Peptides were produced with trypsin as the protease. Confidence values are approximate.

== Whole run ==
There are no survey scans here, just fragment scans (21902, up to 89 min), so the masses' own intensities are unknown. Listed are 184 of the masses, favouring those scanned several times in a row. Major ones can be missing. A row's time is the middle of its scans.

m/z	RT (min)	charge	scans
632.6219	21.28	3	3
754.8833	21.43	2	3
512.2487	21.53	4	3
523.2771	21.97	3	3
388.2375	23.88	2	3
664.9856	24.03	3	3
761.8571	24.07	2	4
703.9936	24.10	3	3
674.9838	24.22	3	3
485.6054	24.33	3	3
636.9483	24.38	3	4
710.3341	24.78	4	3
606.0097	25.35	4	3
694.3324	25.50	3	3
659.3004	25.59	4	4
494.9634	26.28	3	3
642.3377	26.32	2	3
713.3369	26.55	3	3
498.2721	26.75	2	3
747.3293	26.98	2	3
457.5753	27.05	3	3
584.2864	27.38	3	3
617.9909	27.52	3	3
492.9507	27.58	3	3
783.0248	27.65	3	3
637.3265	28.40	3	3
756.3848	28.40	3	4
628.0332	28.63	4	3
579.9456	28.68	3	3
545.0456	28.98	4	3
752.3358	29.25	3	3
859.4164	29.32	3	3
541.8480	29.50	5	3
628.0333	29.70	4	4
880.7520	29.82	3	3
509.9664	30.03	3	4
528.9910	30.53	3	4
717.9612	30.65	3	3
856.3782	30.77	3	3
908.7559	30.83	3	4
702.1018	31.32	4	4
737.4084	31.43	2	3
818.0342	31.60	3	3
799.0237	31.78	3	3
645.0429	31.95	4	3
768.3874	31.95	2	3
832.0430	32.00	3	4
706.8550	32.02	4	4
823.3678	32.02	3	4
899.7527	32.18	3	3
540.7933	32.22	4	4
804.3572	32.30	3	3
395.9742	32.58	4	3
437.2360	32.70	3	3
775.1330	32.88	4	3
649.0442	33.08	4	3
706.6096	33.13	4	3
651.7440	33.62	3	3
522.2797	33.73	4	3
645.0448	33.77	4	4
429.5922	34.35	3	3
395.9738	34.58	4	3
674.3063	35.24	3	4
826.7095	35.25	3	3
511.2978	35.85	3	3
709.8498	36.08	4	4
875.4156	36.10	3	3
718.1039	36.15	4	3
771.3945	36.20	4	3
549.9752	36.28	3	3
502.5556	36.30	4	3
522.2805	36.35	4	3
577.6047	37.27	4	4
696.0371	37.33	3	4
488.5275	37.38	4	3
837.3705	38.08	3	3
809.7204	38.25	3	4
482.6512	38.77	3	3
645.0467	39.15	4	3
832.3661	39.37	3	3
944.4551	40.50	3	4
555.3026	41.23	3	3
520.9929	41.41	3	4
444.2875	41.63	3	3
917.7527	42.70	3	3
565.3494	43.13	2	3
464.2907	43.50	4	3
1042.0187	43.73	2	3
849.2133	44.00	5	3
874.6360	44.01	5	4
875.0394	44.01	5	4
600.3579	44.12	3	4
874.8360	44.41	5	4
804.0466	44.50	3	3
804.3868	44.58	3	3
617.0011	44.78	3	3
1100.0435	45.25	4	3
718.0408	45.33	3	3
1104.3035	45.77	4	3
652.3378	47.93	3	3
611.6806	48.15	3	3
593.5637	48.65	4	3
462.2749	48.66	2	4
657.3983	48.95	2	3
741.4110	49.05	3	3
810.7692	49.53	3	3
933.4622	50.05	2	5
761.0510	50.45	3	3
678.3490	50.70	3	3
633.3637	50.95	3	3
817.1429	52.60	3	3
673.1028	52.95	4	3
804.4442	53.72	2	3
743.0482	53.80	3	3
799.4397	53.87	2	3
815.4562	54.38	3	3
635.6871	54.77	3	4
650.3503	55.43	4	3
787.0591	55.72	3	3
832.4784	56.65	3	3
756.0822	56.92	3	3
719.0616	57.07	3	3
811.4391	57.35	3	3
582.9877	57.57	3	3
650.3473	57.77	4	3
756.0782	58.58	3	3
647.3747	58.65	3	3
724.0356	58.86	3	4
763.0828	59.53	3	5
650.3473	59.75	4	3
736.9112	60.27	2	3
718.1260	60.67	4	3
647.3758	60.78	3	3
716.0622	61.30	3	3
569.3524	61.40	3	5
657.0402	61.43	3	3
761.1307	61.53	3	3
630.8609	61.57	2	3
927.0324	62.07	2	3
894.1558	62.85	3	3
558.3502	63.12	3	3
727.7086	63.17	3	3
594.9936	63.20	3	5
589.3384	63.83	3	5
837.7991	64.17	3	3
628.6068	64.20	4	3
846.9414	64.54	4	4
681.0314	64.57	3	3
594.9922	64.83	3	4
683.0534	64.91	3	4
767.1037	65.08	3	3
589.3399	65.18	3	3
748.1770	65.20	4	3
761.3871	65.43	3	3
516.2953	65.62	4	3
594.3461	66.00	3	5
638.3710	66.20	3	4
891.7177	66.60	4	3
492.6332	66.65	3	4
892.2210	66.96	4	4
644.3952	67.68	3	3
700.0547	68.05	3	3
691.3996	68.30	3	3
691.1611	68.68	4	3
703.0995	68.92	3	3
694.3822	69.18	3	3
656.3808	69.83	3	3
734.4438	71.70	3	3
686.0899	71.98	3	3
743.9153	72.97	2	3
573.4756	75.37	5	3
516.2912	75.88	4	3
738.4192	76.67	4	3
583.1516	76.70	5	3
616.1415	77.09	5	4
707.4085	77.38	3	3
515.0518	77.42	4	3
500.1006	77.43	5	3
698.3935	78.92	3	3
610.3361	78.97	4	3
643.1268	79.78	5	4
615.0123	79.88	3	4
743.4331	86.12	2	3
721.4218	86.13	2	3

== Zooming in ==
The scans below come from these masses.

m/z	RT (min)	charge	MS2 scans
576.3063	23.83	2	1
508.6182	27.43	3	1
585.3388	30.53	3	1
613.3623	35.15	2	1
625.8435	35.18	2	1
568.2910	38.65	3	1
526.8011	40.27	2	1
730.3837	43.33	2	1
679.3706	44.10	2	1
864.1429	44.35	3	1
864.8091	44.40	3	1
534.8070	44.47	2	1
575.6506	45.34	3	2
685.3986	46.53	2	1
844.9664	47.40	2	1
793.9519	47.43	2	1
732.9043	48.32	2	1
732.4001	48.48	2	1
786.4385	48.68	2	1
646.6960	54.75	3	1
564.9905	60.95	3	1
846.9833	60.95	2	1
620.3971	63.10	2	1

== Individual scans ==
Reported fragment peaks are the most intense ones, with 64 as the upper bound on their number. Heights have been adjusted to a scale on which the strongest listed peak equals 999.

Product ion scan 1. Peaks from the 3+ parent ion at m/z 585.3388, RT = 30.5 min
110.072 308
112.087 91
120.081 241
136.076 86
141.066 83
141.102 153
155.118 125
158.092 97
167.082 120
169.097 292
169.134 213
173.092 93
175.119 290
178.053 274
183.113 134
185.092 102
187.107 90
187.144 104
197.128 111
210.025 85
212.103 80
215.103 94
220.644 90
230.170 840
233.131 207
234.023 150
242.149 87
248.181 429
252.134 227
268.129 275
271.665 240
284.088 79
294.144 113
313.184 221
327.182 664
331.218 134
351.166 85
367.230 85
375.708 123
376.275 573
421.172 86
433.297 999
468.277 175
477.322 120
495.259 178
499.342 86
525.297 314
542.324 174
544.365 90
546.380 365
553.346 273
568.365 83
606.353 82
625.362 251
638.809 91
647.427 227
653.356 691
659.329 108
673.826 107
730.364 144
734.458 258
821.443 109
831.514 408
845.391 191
Explained peaks:
376.28 y_1
433.30 y_2
546.38 y_3
647.43 y_4
734.46 y_5
831.51 y_6
331.22 b_1
468.28 b_2
525.30 b_3
653.36 b_4
327.18 b_4(2+)
375.71 b_5(2+)
821.44 b_6
625.36 a_4
141.10 internal PA-CO
167.08 internal PS-H2O
169.10 internal PA
173.09 internal AT
185.09 internal PS
110.07 immonium H
230.17 tag ion
Proposed sequence: [TMT6plex]-THGQPATPSTIGK[TMT6plex] as its M+1 isotope
Confidence: 99%

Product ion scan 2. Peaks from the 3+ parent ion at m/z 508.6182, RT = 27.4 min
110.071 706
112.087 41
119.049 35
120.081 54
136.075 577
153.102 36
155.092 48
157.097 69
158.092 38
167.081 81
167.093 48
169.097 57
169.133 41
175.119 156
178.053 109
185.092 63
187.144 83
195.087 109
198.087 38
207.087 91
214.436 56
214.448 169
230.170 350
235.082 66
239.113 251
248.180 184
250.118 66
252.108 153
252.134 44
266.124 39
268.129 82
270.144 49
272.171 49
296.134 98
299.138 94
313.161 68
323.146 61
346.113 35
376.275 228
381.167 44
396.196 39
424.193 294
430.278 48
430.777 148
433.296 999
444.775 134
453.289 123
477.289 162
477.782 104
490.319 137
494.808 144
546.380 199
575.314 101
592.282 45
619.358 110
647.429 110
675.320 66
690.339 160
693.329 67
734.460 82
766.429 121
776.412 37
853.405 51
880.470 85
Explained peaks:
376.28 y_1
433.30 y_2
546.38 y_3
647.43 y_4
734.46 y_5
239.11 b_2
296.13 b_3
424.19 b_4
592.28 b_6
693.33 b_7
675.32 b_7-H2O
396.20 a_4
252.13 internal PAT-H2O
270.14 internal PAT
323.15 internal HGQ
110.07 immonium H
230.17 tag ion
Proposed sequence: THGQPATPSTIGK[TMT6plex]
Confidence: 99%

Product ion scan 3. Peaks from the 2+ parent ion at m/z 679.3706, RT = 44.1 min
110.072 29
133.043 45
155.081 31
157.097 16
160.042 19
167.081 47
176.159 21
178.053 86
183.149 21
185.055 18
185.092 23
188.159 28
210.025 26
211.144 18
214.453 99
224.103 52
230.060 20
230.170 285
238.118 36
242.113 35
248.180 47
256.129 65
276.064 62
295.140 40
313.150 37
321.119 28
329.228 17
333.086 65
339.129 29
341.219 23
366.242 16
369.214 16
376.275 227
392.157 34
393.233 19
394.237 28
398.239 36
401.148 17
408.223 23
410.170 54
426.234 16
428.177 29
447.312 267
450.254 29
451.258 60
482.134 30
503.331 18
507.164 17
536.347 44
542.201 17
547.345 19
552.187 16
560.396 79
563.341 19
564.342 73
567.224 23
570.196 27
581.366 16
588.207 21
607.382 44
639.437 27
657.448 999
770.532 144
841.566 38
Explained peaks:
376.28 y_1
447.31 y_2
560.40 y_3
657.45 y_4
770.53 y_5
841.57 y_6
276.06 b_2
333.09 b_3
588.21 b_6
639.44 y_4-H2O
570.20 b_6-H2O
133.04 a_1
155.08 internal GP
157.10 internal PS-CO
167.08 internal PS-H2O
183.15 internal LP-CO
185.09 internal PS
211.14 internal LP
224.10 internal GPS-H2O
238.12 internal PSA-H2O
242.11 internal GPS
256.13 internal PSA
313.15 internal GPSA
369.21 internal PSAL
230.17 tag ion
Proposed sequence: C[Carbamidomethyl]DGPSALPLAK[TMT6plex]
Confidence: 99%

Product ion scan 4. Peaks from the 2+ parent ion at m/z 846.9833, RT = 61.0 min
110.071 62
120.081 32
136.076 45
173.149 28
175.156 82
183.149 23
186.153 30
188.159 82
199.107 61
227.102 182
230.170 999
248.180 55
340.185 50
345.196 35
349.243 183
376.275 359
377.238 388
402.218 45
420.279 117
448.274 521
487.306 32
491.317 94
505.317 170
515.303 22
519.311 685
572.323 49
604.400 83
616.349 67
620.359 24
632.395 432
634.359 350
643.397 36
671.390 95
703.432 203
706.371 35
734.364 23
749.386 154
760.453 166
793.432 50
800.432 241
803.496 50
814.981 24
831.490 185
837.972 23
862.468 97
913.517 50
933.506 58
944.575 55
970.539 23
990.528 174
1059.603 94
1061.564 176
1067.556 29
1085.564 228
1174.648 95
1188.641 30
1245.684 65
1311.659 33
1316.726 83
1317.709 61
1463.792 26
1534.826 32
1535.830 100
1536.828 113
Explained peaks:
376.28 y_1
505.32 y_2
634.36 y_3
749.39 y_4
862.47 y_5
933.51 y_6
990.53 y_7
1061.56 y_8
1174.65 y_9
1245.68 y_10
1316.73 y_11
377.24 b_1
448.27 b_2
519.31 b_3
632.40 b_4
703.43 b_5
760.45 b_6
831.49 b_7
944.58 b_8
1059.60 b_9
1188.64 b_10
487.31 y_2-H2O
616.35 y_3-H2O
349.24 a_1
420.28 a_2
491.32 a_3
604.40 a_4
803.50 a_7
837.97 parent-H2O(2+)
120.08 immonium F
230.17 tag ion
Proposed sequence: [TMT6plex]-FAALAGAIDEEK[TMT6plex]
Confidence: 99%

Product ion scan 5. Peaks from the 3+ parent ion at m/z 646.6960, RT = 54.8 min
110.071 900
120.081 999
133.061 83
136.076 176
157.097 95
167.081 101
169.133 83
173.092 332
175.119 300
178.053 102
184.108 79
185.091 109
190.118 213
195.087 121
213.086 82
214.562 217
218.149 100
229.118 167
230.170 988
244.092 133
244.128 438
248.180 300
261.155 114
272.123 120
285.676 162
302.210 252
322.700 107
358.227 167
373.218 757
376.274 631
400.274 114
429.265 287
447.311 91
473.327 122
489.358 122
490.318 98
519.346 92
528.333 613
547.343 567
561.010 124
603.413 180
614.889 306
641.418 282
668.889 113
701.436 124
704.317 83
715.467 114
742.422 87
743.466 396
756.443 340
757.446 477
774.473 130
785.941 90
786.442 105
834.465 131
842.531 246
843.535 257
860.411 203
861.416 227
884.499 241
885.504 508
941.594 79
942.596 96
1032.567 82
Explained peaks:
175.12 y_1
373.22 y_3
704.32 y_6
860.41 y_8
400.27 b_2
547.34 b_3
743.47 b_5
842.53 b_6
941.59 b_7
519.35 a_3
715.47 a_5
244.13 internal GVS
110.07 immonium H
120.08 immonium F
230.17 tag ion
843.54 b_6+i
Proposed sequence: [TMT6plex]-LGFPVVVHGVSEDPTR
Confidence: 99%

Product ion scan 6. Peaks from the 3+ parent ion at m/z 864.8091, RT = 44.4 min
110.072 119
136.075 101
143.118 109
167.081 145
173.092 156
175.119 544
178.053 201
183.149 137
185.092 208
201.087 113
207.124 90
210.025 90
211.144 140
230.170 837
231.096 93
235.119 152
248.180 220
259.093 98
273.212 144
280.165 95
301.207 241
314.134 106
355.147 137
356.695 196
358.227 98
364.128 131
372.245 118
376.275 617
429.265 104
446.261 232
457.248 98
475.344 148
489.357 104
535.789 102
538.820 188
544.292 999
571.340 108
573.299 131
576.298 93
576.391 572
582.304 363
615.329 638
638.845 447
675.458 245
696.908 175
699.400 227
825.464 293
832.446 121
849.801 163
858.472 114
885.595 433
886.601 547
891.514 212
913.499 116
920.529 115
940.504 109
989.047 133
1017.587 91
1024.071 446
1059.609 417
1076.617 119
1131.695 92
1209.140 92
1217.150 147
Explained peaks:
175.12 y_1
538.82 y_10(2+)
1024.07 y_20(2+)
301.21 b_1
372.25 b_2
429.27 b_3
544.29 b_4
615.33 b_5
825.46 b_7
891.51 y_8-NH3
446.26 y_8-NH3(2+)
1059.61 y_10-NH3
273.21 a_1
858.47 parent-NH3(3+)
230.17 tag ion
Proposed sequence: [TMT6plex]-AAGDAPLSGTETTLPAPPRGVVQR as its M+2 isotope
Confidence: 90%

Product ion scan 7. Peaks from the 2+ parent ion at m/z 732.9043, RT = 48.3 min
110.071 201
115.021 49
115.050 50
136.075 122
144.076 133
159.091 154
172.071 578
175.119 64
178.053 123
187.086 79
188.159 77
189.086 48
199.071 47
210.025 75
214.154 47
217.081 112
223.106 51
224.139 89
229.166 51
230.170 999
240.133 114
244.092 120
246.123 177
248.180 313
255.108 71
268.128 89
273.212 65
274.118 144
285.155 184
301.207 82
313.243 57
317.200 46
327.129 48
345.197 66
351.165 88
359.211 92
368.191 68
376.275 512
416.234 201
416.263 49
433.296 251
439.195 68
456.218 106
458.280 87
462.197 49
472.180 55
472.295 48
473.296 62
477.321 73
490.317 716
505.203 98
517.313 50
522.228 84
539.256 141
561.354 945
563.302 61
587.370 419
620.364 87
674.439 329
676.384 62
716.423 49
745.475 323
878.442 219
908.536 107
Explained peaks:
376.28 y_1
490.32 y_2
587.37 y_3
301.21 b_1
416.23 b_2
563.30 b_3
676.38 b_4
878.44 b_6
473.30 y_2-NH3
273.21 a_1
327.13 internal DPN
230.17 tag ion
Proposed sequence: [TMT6plex]-ADFLSDPNK[TMT6plex]
Confidence: 90%

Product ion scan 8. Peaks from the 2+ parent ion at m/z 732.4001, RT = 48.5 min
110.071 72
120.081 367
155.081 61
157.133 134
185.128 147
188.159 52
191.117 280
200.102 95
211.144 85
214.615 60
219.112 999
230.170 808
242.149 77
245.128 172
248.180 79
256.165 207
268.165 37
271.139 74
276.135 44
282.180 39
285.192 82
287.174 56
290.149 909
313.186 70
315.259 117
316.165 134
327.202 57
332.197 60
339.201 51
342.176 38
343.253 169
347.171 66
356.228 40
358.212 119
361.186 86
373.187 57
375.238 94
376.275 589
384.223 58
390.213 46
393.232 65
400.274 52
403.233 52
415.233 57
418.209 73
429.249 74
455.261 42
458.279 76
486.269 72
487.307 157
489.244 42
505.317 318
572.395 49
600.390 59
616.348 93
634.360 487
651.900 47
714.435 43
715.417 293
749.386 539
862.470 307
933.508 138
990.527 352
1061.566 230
Relative to scan 4, this peptide measures about 229.17 Da lighter. Shared peaks include that scan's y_1, y_2, y_3, y_4, y_5, y_6, y_7 and y_8. Shifted by that mass: that scan's b_2 to 219.11, b_3 to 290.15, b_4 to 403.23, b_8 to 715.42.
Explained peaks:
376.28 y_1
505.32 y_2
634.36 y_3
749.39 y_4
862.47 y_5
933.51 y_6
990.53 y_7
1061.57 y_8
219.11 b_2
290.15 b_3
403.23 b_4
715.42 b_8
487.31 y_2-H2O
616.35 y_3-H2O
191.12 a_2
375.24 a_4
157.13 internal AL-CO
185.13 internal AL
200.10 internal AGA
242.15 internal LAG
256.17 internal AAL
313.19 internal ALAG
327.20 internal AALA
120.08 immonium F
230.17 tag ion
Proposed sequence: FAALAGAIDEEK[TMT6plex]
Confidence: 99%

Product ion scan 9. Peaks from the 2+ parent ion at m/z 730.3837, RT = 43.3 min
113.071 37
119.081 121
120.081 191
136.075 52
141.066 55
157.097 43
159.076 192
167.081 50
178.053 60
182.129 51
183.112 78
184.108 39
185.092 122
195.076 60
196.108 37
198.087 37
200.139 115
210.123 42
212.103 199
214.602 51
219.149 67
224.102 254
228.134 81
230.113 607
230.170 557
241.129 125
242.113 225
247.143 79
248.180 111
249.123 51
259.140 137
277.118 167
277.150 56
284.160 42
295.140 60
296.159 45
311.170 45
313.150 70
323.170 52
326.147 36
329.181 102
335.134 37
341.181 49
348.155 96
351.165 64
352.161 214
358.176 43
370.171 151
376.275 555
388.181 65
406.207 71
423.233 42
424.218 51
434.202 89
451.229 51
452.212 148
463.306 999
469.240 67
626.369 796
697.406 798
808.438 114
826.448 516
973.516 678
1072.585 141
Explained peaks:
376.28 y_1
463.31 y_2
626.37 y_3
697.41 y_4
826.45 y_5
973.52 y_6
1072.59 y_7
159.08 b_2
388.18 b_4
808.44 y_5-H2O
141.07 b_2-H2O
242.11 b_3-H2O
370.17 b_4-H2O
469.24 b_5-H2O
200.14 internal QV-CO
212.10 internal TQ-H2O
219.15 internal VF-CO
228.13 internal QV
230.11 internal TQ
247.14 internal VF
249.12 internal FE-CO
277.12 internal FE
311.17 internal TQV-H2O
329.18 internal TQV
348.16 internal FEA
120.08 immonium F
136.08 immonium Y
230.17 tag ion
Proposed sequence: GTTQVFEAYSK[TMT6plex]
Confidence: 99%

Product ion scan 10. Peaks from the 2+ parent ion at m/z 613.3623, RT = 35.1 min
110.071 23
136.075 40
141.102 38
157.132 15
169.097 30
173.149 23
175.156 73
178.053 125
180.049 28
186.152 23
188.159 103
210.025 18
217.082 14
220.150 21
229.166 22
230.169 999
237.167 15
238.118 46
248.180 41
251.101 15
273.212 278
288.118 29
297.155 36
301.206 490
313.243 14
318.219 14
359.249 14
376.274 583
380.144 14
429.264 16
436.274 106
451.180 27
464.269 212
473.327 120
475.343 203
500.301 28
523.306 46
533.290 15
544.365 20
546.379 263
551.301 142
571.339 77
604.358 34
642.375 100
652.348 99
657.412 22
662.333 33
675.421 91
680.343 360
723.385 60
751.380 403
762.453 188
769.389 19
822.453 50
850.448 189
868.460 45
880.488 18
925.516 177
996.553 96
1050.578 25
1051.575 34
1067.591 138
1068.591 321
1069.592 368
Explained peaks:
376.27 y_1
475.34 y_2
546.38 y_3
675.42 y_4
762.45 y_5
925.52 y_6
301.21 b_1
464.27 b_2
551.30 b_3
680.34 b_4
751.38 b_5
850.45 b_6
359.25 y_1-NH3
657.41 y_4-H2O
533.29 b_3-H2O
662.33 b_4-H2O
273.21 a_1
436.27 a_2
523.31 a_3
652.35 a_4
723.39 a_5
822.45 a_6
604.36 parent-H2O(2+)
217.08 internal SE
251.10 internal YS
288.12 internal SEA
380.14 internal YSE
451.18 internal YSEA
136.08 immonium Y
230.17 tag ion
Proposed sequence: [TMT6plex]-AYSEAVK[TMT6plex]
Confidence: 99%

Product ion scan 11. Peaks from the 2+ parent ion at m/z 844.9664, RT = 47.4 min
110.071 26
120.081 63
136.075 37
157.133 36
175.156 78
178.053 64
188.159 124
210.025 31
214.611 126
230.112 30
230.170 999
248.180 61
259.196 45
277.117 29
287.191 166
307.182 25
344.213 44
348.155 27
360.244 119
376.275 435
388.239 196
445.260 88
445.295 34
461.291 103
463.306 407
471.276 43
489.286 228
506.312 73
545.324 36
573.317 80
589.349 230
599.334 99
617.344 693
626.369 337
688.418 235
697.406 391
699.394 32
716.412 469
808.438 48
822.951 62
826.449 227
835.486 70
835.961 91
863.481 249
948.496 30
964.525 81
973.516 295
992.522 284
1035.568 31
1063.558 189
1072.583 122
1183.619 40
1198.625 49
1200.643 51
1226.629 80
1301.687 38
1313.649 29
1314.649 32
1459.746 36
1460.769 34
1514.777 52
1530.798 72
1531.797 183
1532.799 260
Compared with scan 9, the neutral mass is about 229.17 Da heavier. The peaks in common include scan 9's y_1, y_2, y_3, y_4, y_5, y_6 and y_7. Shifted by that mass: that scan's b_2 to 388.24, b_4 to 617.34.
Explained peaks:
376.28 y_1
463.31 y_2
626.37 y_3
697.41 y_4
826.45 y_5
973.52 y_6
1072.58 y_7
1200.64 y_8
1301.69 y_9
287.19 b_1
388.24 b_2
489.29 b_3
617.34 b_4
716.41 b_5
863.48 b_6
992.52 b_7
1063.56 b_8
1226.63 b_9
1313.65 b_10
445.30 y_2-H2O
808.44 y_5-H2O
1183.62 y_8-NH3
471.28 b_3-H2O
599.33 b_4-H2O
259.20 a_1
360.24 a_2
461.29 a_3
589.35 a_4
688.42 a_5
835.49 a_6
964.53 a_7
1035.57 a_8
1198.63 a_9
835.96 parent-H2O(2+)
230.11 internal TQ
277.12 internal FE
348.16 internal FEA
120.08 immonium F
136.08 immonium Y
230.17 tag ion
1314.65 b_10+i
Proposed sequence: [TMT6plex]-GTTQVFEAYSK[TMT6plex]
Confidence: 99%

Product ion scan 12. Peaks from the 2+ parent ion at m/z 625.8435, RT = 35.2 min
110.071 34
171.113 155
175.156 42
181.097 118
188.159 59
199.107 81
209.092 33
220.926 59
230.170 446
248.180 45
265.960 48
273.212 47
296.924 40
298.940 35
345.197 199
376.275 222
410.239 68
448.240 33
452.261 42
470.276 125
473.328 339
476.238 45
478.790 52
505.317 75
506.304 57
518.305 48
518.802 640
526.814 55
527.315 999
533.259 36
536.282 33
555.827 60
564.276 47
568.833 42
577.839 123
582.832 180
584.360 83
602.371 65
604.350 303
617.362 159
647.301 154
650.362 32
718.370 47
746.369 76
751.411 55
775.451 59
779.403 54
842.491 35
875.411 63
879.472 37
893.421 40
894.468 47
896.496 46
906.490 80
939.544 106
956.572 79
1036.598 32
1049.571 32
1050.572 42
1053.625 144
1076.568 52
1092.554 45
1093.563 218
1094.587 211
Explained peaks:
376.28 y_1
505.32 y_2
775.45 y_5
906.49 y_6
345.20 b_1
476.24 b_2
533.26 b_3
647.30 b_4
746.37 b_5
875.41 b_6
448.24 a_2
718.37 a_5
230.17 tag ion
Proposed sequence: [TMT6plex]-DMGNVEK[TMT6plex]
Confidence: 90%

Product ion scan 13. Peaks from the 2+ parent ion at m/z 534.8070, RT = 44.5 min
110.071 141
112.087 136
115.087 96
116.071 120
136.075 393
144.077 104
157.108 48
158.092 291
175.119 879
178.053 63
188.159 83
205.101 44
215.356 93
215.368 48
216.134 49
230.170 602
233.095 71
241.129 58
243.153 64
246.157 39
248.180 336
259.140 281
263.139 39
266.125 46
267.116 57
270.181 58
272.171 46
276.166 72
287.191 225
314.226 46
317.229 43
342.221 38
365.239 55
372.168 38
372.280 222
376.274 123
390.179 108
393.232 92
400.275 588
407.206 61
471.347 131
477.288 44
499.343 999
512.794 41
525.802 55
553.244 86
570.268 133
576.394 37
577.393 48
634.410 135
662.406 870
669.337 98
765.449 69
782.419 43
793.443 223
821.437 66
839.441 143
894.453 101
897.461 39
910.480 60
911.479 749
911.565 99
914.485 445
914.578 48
Explained peaks:
175.12 y_1
276.17 y_2
407.21 y_3
570.27 y_4
669.34 y_5
782.42 y_6
287.19 b_1
400.28 b_2
499.34 b_3
662.41 b_4
793.44 b_5
157.11 y_1-H2O
158.09 y_1-NH3
259.14 y_2-NH3
390.18 y_3-NH3
553.24 y_4-NH3
372.28 a_2
471.35 a_3
634.41 a_4
765.45 a_5
525.80 parent-H2O(2+)
205.10 internal MT-CO
233.10 internal MT
263.14 internal VY
112.09 immonium R-NH3
136.08 immonium Y
230.17 tag ion
Proposed sequence: [TMT6plex]-GLVYMTR
Confidence: 99%

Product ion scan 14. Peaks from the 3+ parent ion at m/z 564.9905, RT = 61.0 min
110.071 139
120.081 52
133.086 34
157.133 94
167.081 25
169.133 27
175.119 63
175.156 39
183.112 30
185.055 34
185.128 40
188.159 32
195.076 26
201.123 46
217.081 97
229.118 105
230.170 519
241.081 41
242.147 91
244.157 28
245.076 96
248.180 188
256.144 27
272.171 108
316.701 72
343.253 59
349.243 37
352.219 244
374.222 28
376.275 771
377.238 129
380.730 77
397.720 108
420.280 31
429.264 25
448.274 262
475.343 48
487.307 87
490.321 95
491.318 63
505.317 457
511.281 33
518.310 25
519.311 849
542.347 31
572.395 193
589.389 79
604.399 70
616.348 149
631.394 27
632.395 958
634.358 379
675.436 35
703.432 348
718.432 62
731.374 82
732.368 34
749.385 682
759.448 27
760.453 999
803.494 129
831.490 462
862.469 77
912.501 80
The same neutral mass as scan 4, at another charge and at about the same time. Shared peaks include scan 4's b_5, b_6, b_7, y_1, y_2, y_3, y_4 and y_5.
Explained peaks:
376.28 y_1
505.32 y_2
634.36 y_3
749.39 y_4
862.47 y_5
377.24 b_1
448.27 b_2
519.31 b_3
632.40 b_4
703.43 b_5
760.45 b_6
831.49 b_7
487.31 y_2-H2O
244.16 y_2-H2O(2+)
616.35 y_3-H2O
731.37 y_4-H2O
349.24 a_1
420.28 a_2
491.32 a_3
604.40 a_4
675.44 a_5
803.49 a_7
157.13 internal AL-CO
185.13 internal AL
201.12 internal ID-CO
217.08 internal DE-CO
229.12 internal ID
242.15 internal LAG
245.08 internal DE
120.08 immonium F
230.17 tag ion
Proposed sequence: [TMT6plex]-FAALAGAIDEEK[TMT6plex]
Confidence: 99%

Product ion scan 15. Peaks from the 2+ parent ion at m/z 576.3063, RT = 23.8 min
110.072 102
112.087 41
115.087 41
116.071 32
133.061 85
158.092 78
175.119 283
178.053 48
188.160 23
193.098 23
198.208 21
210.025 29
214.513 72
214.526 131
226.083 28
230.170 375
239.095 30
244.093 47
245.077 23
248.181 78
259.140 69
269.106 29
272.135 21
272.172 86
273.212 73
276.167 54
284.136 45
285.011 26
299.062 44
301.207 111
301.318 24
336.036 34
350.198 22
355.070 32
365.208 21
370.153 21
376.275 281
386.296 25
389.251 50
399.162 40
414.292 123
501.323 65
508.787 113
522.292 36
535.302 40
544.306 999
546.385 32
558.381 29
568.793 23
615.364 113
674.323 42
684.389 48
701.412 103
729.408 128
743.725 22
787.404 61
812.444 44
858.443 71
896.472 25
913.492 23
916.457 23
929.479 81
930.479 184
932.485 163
Explained peaks:
175.12 y_1
276.17 y_2
301.21 b_1
414.29 b_2
501.32 b_3
615.36 b_4
729.41 b_5
158.09 y_1-NH3
259.14 y_2-NH3
674.32 y_6-CH4SO
787.40 y_7-CH4SO
812.44 b_6-CH4SO
858.44 b_6-H2O
913.49 b_7-CH4SO
273.21 a_1
386.30 a_2
701.41 a_5
544.31 parent-CH4SO(2+)
112.09 immonium R-NH3
230.17 tag ion
Proposed sequence: [TMT6plex]-ALSNNM[Oxidation]TR
Confidence: 99%

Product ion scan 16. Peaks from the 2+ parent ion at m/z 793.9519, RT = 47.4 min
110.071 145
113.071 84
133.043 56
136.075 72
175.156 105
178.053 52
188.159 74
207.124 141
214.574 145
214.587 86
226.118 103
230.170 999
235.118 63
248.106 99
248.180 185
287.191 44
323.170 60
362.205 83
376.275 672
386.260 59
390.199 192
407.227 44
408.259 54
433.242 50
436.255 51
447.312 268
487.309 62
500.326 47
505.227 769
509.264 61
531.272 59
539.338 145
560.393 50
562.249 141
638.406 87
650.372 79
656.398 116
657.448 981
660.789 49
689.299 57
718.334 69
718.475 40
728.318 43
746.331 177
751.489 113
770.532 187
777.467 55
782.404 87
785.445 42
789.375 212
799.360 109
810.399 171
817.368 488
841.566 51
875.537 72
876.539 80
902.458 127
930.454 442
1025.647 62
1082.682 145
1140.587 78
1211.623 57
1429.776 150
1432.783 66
Compared with scan 3, this peptide measures about 229.16 Da heavier. Shared peaks include that scan's y_1, y_2, y_3, y_4, y_5 and y_6. Moved by the same mass: scan 3's b_2 to 505.23, b_3 to 562.25, b_6 to 817.37.
Explained peaks:
376.28 y_1
447.31 y_2
560.39 y_3
657.45 y_4
770.53 y_5
841.57 y_6
1025.65 y_8
1082.68 y_9
390.20 b_1
505.23 b_2
562.25 b_3
746.33 b_5
817.37 b_6
930.45 b_7
1140.59 b_9
1211.62 b_10
728.32 b_5-H2O
799.36 b_6-H2O
362.21 a_1
718.33 a_5
789.38 a_6
902.46 a_7
133.04 immonium C(cam)
230.17 tag ion
Proposed sequence: [TMT6plex]-C[Carbamidomethyl]DGPSALPLAK[TMT6plex]
Confidence: 99%

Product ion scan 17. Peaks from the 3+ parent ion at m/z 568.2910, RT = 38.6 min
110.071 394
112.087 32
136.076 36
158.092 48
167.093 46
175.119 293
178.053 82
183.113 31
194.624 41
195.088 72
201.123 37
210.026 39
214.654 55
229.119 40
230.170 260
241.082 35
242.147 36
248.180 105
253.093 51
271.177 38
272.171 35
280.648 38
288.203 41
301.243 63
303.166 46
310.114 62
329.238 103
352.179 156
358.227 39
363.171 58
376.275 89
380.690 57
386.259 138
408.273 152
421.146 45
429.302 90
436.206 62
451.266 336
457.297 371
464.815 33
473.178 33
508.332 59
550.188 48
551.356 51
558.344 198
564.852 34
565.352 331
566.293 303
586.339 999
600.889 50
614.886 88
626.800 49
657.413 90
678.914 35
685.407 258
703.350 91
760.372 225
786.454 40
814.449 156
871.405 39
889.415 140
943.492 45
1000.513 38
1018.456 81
Explained peaks:
175.12 y_1
288.20 y_2
451.27 y_3
566.29 y_4
703.35 y_5
352.18 y_5(2+)
760.37 y_6
380.69 y_6(2+)
889.42 y_7
1018.46 y_8
329.24 b_1
386.26 b_2
457.30 b_3
586.34 b_4
685.41 b_5
814.45 b_6
943.49 b_7
1000.51 b_8
626.80 b_10(2+)
158.09 y_1-NH3
271.18 y_2-NH3
871.41 y_7-H2O
436.21 y_7-H2O(2+)
301.24 a_1
429.30 a_3
558.34 a_4
657.41 a_5
786.45 a_6
167.09 internal GH-CO
195.09 internal GH
201.12 internal EV-CO
229.12 internal EV
253.09 internal HD
310.11 internal GHD
473.18 internal GHDY
110.07 immonium H
112.09 immonium R-NH3
136.08 immonium Y
230.17 tag ion
Proposed sequence: [TMT6plex]-VGAEVEEGHDYIR
Confidence: 99%

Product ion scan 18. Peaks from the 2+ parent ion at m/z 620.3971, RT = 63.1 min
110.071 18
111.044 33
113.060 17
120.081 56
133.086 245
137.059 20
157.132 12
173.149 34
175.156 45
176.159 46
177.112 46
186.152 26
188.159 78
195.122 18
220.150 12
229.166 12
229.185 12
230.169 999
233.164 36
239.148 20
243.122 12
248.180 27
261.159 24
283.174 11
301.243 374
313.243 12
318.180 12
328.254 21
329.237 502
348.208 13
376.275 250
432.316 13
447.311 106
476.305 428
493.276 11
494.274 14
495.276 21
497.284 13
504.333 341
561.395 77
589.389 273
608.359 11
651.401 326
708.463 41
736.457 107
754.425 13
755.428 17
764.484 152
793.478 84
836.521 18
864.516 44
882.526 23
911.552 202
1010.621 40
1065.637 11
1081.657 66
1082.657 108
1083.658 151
Explained peaks:
376.28 y_1
447.31 y_2
504.33 y_3
651.40 y_4
764.48 y_5
911.55 y_6
329.24 b_1
476.31 b_2
589.39 b_3
736.46 b_4
793.48 b_5
864.52 b_6
301.24 a_1
561.40 a_3
708.46 a_4
836.52 a_6
233.16 internal FL-CO
261.16 internal FL
318.18 internal LFG
120.08 immonium F
230.17 tag ion
Proposed sequence: [TMT6plex]-VFLFGAK[TMT6plex]
Confidence: 99%

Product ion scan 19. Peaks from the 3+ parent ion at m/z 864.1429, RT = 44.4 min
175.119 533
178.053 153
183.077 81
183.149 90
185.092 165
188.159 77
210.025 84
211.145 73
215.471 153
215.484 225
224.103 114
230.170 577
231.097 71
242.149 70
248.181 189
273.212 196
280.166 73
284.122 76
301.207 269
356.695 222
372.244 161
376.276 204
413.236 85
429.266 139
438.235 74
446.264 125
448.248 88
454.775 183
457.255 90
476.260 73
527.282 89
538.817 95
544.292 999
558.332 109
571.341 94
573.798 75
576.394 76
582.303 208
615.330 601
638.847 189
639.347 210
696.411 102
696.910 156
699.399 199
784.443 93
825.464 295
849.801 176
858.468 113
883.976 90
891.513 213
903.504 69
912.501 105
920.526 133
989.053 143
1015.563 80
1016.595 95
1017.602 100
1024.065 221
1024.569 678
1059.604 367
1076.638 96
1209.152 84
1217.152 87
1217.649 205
Explained peaks:
175.12 y_1
558.33 y_5
454.78 y_8(2+)
1076.64 y_10
538.82 y_10(2+)
696.41 y_13(2+)
1024.07 y_20(2+)
301.21 b_1
372.24 b_2
429.27 b_3
544.29 b_4
615.33 b_5
825.46 b_7
912.50 b_8
891.51 y_8-NH3
446.26 y_8-NH3(2+)
1059.60 y_10-NH3
1015.56 y_20-NH3(2+)
273.21 a_1
858.47 parent-NH3(3+)
183.15 internal PL-CO
211.15 internal PL
231.10 internal TE
284.12 internal DAP
413.24 internal TTLP
230.17 tag ion
696.91 y_13(2+)+i
Proposed sequence: [TMT6plex]-AAGDAPLSGTETTLPAPPRGVVQR
Confidence: 99%

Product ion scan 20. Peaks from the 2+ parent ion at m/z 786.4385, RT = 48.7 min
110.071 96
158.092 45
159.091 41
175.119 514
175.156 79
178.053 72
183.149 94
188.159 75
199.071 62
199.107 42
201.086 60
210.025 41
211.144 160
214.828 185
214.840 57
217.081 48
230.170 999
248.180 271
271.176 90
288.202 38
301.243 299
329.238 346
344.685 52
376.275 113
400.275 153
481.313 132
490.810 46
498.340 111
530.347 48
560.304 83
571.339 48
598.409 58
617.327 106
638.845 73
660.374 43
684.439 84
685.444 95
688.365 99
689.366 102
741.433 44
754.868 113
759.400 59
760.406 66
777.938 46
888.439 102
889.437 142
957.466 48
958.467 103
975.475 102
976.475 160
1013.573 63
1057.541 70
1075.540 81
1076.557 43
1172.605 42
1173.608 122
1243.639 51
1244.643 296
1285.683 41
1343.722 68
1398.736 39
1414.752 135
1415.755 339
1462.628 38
Explained peaks:
175.12 y_1
288.20 y_2
498.34 y_4
684.44 y_6
1172.61 y_11
1243.64 y_12
329.24 b_1
400.28 b_2
560.30 b_3
617.33 b_4
688.37 b_5
759.40 b_6
888.44 b_7
975.48 b_8
158.09 y_1-NH3
271.18 y_2-NH3
481.31 y_4-NH3
957.47 b_8-H2O
301.24 a_1
230.17 tag ion
Proposed sequence: [TMT6plex]-VAC[Carbamidomethyl]GAAESVPLIR
Confidence: 90%

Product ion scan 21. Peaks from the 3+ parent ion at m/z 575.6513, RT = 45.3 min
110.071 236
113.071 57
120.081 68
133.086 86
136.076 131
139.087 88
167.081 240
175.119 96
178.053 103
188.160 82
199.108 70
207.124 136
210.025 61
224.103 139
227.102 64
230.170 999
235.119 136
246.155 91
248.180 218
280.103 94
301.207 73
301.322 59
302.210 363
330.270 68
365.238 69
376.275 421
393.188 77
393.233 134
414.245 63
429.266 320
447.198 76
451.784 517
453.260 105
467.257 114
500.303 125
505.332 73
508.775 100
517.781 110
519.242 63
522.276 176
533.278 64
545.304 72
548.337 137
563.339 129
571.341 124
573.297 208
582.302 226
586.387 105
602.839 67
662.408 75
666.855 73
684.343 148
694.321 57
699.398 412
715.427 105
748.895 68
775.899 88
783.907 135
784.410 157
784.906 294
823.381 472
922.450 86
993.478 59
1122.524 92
Explained peaks:
376.28 y_1
302.21 y_3(2+)
451.78 y_6(2+)
666.86 y_9(2+)
393.23 b_1
522.28 b_2
823.38 b_4
922.45 b_5
993.48 b_6
1122.52 b_7
586.39 y_3-NH3
715.43 y_4-NH3
365.24 a_1
136.08 immonium Y
230.17 tag ion
Proposed sequence: [TMT6plex]-YEWDVAEARK[TMT6plex]
Confidence: 99%

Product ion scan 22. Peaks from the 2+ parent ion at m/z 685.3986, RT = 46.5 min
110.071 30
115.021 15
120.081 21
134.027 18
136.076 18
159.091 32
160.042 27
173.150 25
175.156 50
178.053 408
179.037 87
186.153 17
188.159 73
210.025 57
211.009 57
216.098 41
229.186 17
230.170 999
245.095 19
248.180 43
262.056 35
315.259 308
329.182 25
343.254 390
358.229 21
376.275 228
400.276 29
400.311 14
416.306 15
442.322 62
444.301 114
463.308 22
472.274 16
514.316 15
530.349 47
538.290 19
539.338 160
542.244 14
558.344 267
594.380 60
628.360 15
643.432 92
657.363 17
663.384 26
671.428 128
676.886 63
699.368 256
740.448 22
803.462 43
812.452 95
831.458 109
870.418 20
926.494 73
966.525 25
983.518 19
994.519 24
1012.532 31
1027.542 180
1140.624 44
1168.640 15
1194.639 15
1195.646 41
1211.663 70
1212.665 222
Explained peaks:
376.28 y_1
539.34 y_2
699.37 y_3
812.45 y_4
926.49 y_5
1027.54 y_6
343.25 b_1
444.30 b_2
558.34 b_3
671.43 b_4
831.46 b_5
994.52 b_6
315.26 a_1
416.31 a_2
530.35 a_3
643.43 a_4
803.46 a_5
966.53 a_6
676.89 parent-NH3(2+)
216.10 internal TN
329.18 internal TNI
136.08 immonium Y
230.17 tag ion
Proposed sequence: [TMT6plex]-ITNIC[Carbamidomethyl]YK[TMT6plex]
Confidence: 99%

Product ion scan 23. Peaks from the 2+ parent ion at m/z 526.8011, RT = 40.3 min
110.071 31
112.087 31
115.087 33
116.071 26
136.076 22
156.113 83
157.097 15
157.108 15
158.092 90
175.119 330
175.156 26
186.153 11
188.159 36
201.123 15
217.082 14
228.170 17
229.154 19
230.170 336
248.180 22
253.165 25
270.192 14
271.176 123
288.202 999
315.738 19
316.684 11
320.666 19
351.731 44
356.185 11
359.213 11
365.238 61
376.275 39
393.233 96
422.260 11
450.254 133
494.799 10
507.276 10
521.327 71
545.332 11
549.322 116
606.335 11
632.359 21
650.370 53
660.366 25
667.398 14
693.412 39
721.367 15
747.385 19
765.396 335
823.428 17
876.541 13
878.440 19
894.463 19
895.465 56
Explained peaks:
175.12 y_1
288.20 y_2
660.37 y_6
393.23 b_1
450.25 b_2
549.32 b_3
650.37 b_4
765.40 b_5
157.11 y_1-H2O
158.09 y_1-NH3
270.19 y_2-H2O
271.18 y_2-NH3
632.36 b_4-H2O
747.39 b_5-H2O
365.24 a_1
422.26 a_2
521.33 a_3
157.10 internal GV
201.12 internal VT
217.08 internal TD
112.09 immonium R-NH3
136.08 immonium Y
230.17 tag ion
Proposed sequence: [TMT6plex]-YGVTDLR
Confidence: 99%

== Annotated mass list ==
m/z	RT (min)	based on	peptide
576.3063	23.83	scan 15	[TMT6plex]-ALSNNM[Oxidation]TR
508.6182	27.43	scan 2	THGQPATPSTIGK[TMT6plex]
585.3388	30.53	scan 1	[TMT6plex]-THGQPATPSTIGK[TMT6plex] as its M+1 isotope
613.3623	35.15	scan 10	[TMT6plex]-AYSEAVK[TMT6plex]
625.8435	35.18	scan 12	[TMT6plex]-DMGNVEK[TMT6plex]
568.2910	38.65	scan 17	[TMT6plex]-VGAEVEEGHDYIR
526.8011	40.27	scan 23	[TMT6plex]-YGVTDLR
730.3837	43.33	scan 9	GTTQVFEAYSK[TMT6plex]
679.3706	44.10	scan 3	C[Carbamidomethyl]DGPSALPLAK[TMT6plex]
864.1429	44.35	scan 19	[TMT6plex]-AAGDAPLSGTETTLPAPPRGVVQR
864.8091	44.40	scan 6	[TMT6plex]-AAGDAPLSGTETTLPAPPRGVVQR as its M+2 isotope
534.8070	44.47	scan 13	[TMT6plex]-GLVYMTR
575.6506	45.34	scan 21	[TMT6plex]-YEWDVAEARK[TMT6plex]
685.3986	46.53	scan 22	[TMT6plex]-ITNIC[Carbamidomethyl]YK[TMT6plex]
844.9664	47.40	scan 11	[TMT6plex]-GTTQVFEAYSK[TMT6plex]
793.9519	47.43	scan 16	[TMT6plex]-C[Carbamidomethyl]DGPSALPLAK[TMT6plex]
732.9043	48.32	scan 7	[TMT6plex]-ADFLSDPNK[TMT6plex]
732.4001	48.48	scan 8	FAALAGAIDEEK[TMT6plex]
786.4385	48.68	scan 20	[TMT6plex]-VAC[Carbamidomethyl]GAAESVPLIR
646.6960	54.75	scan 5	[TMT6plex]-LGFPVVVHGVSEDPTR
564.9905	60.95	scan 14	[TMT6plex]-FAALAGAIDEEK[TMT6plex]
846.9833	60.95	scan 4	[TMT6plex]-FAALAGAIDEEK[TMT6plex]
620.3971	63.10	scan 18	[TMT6plex]-VFLFGAK[TMT6plex]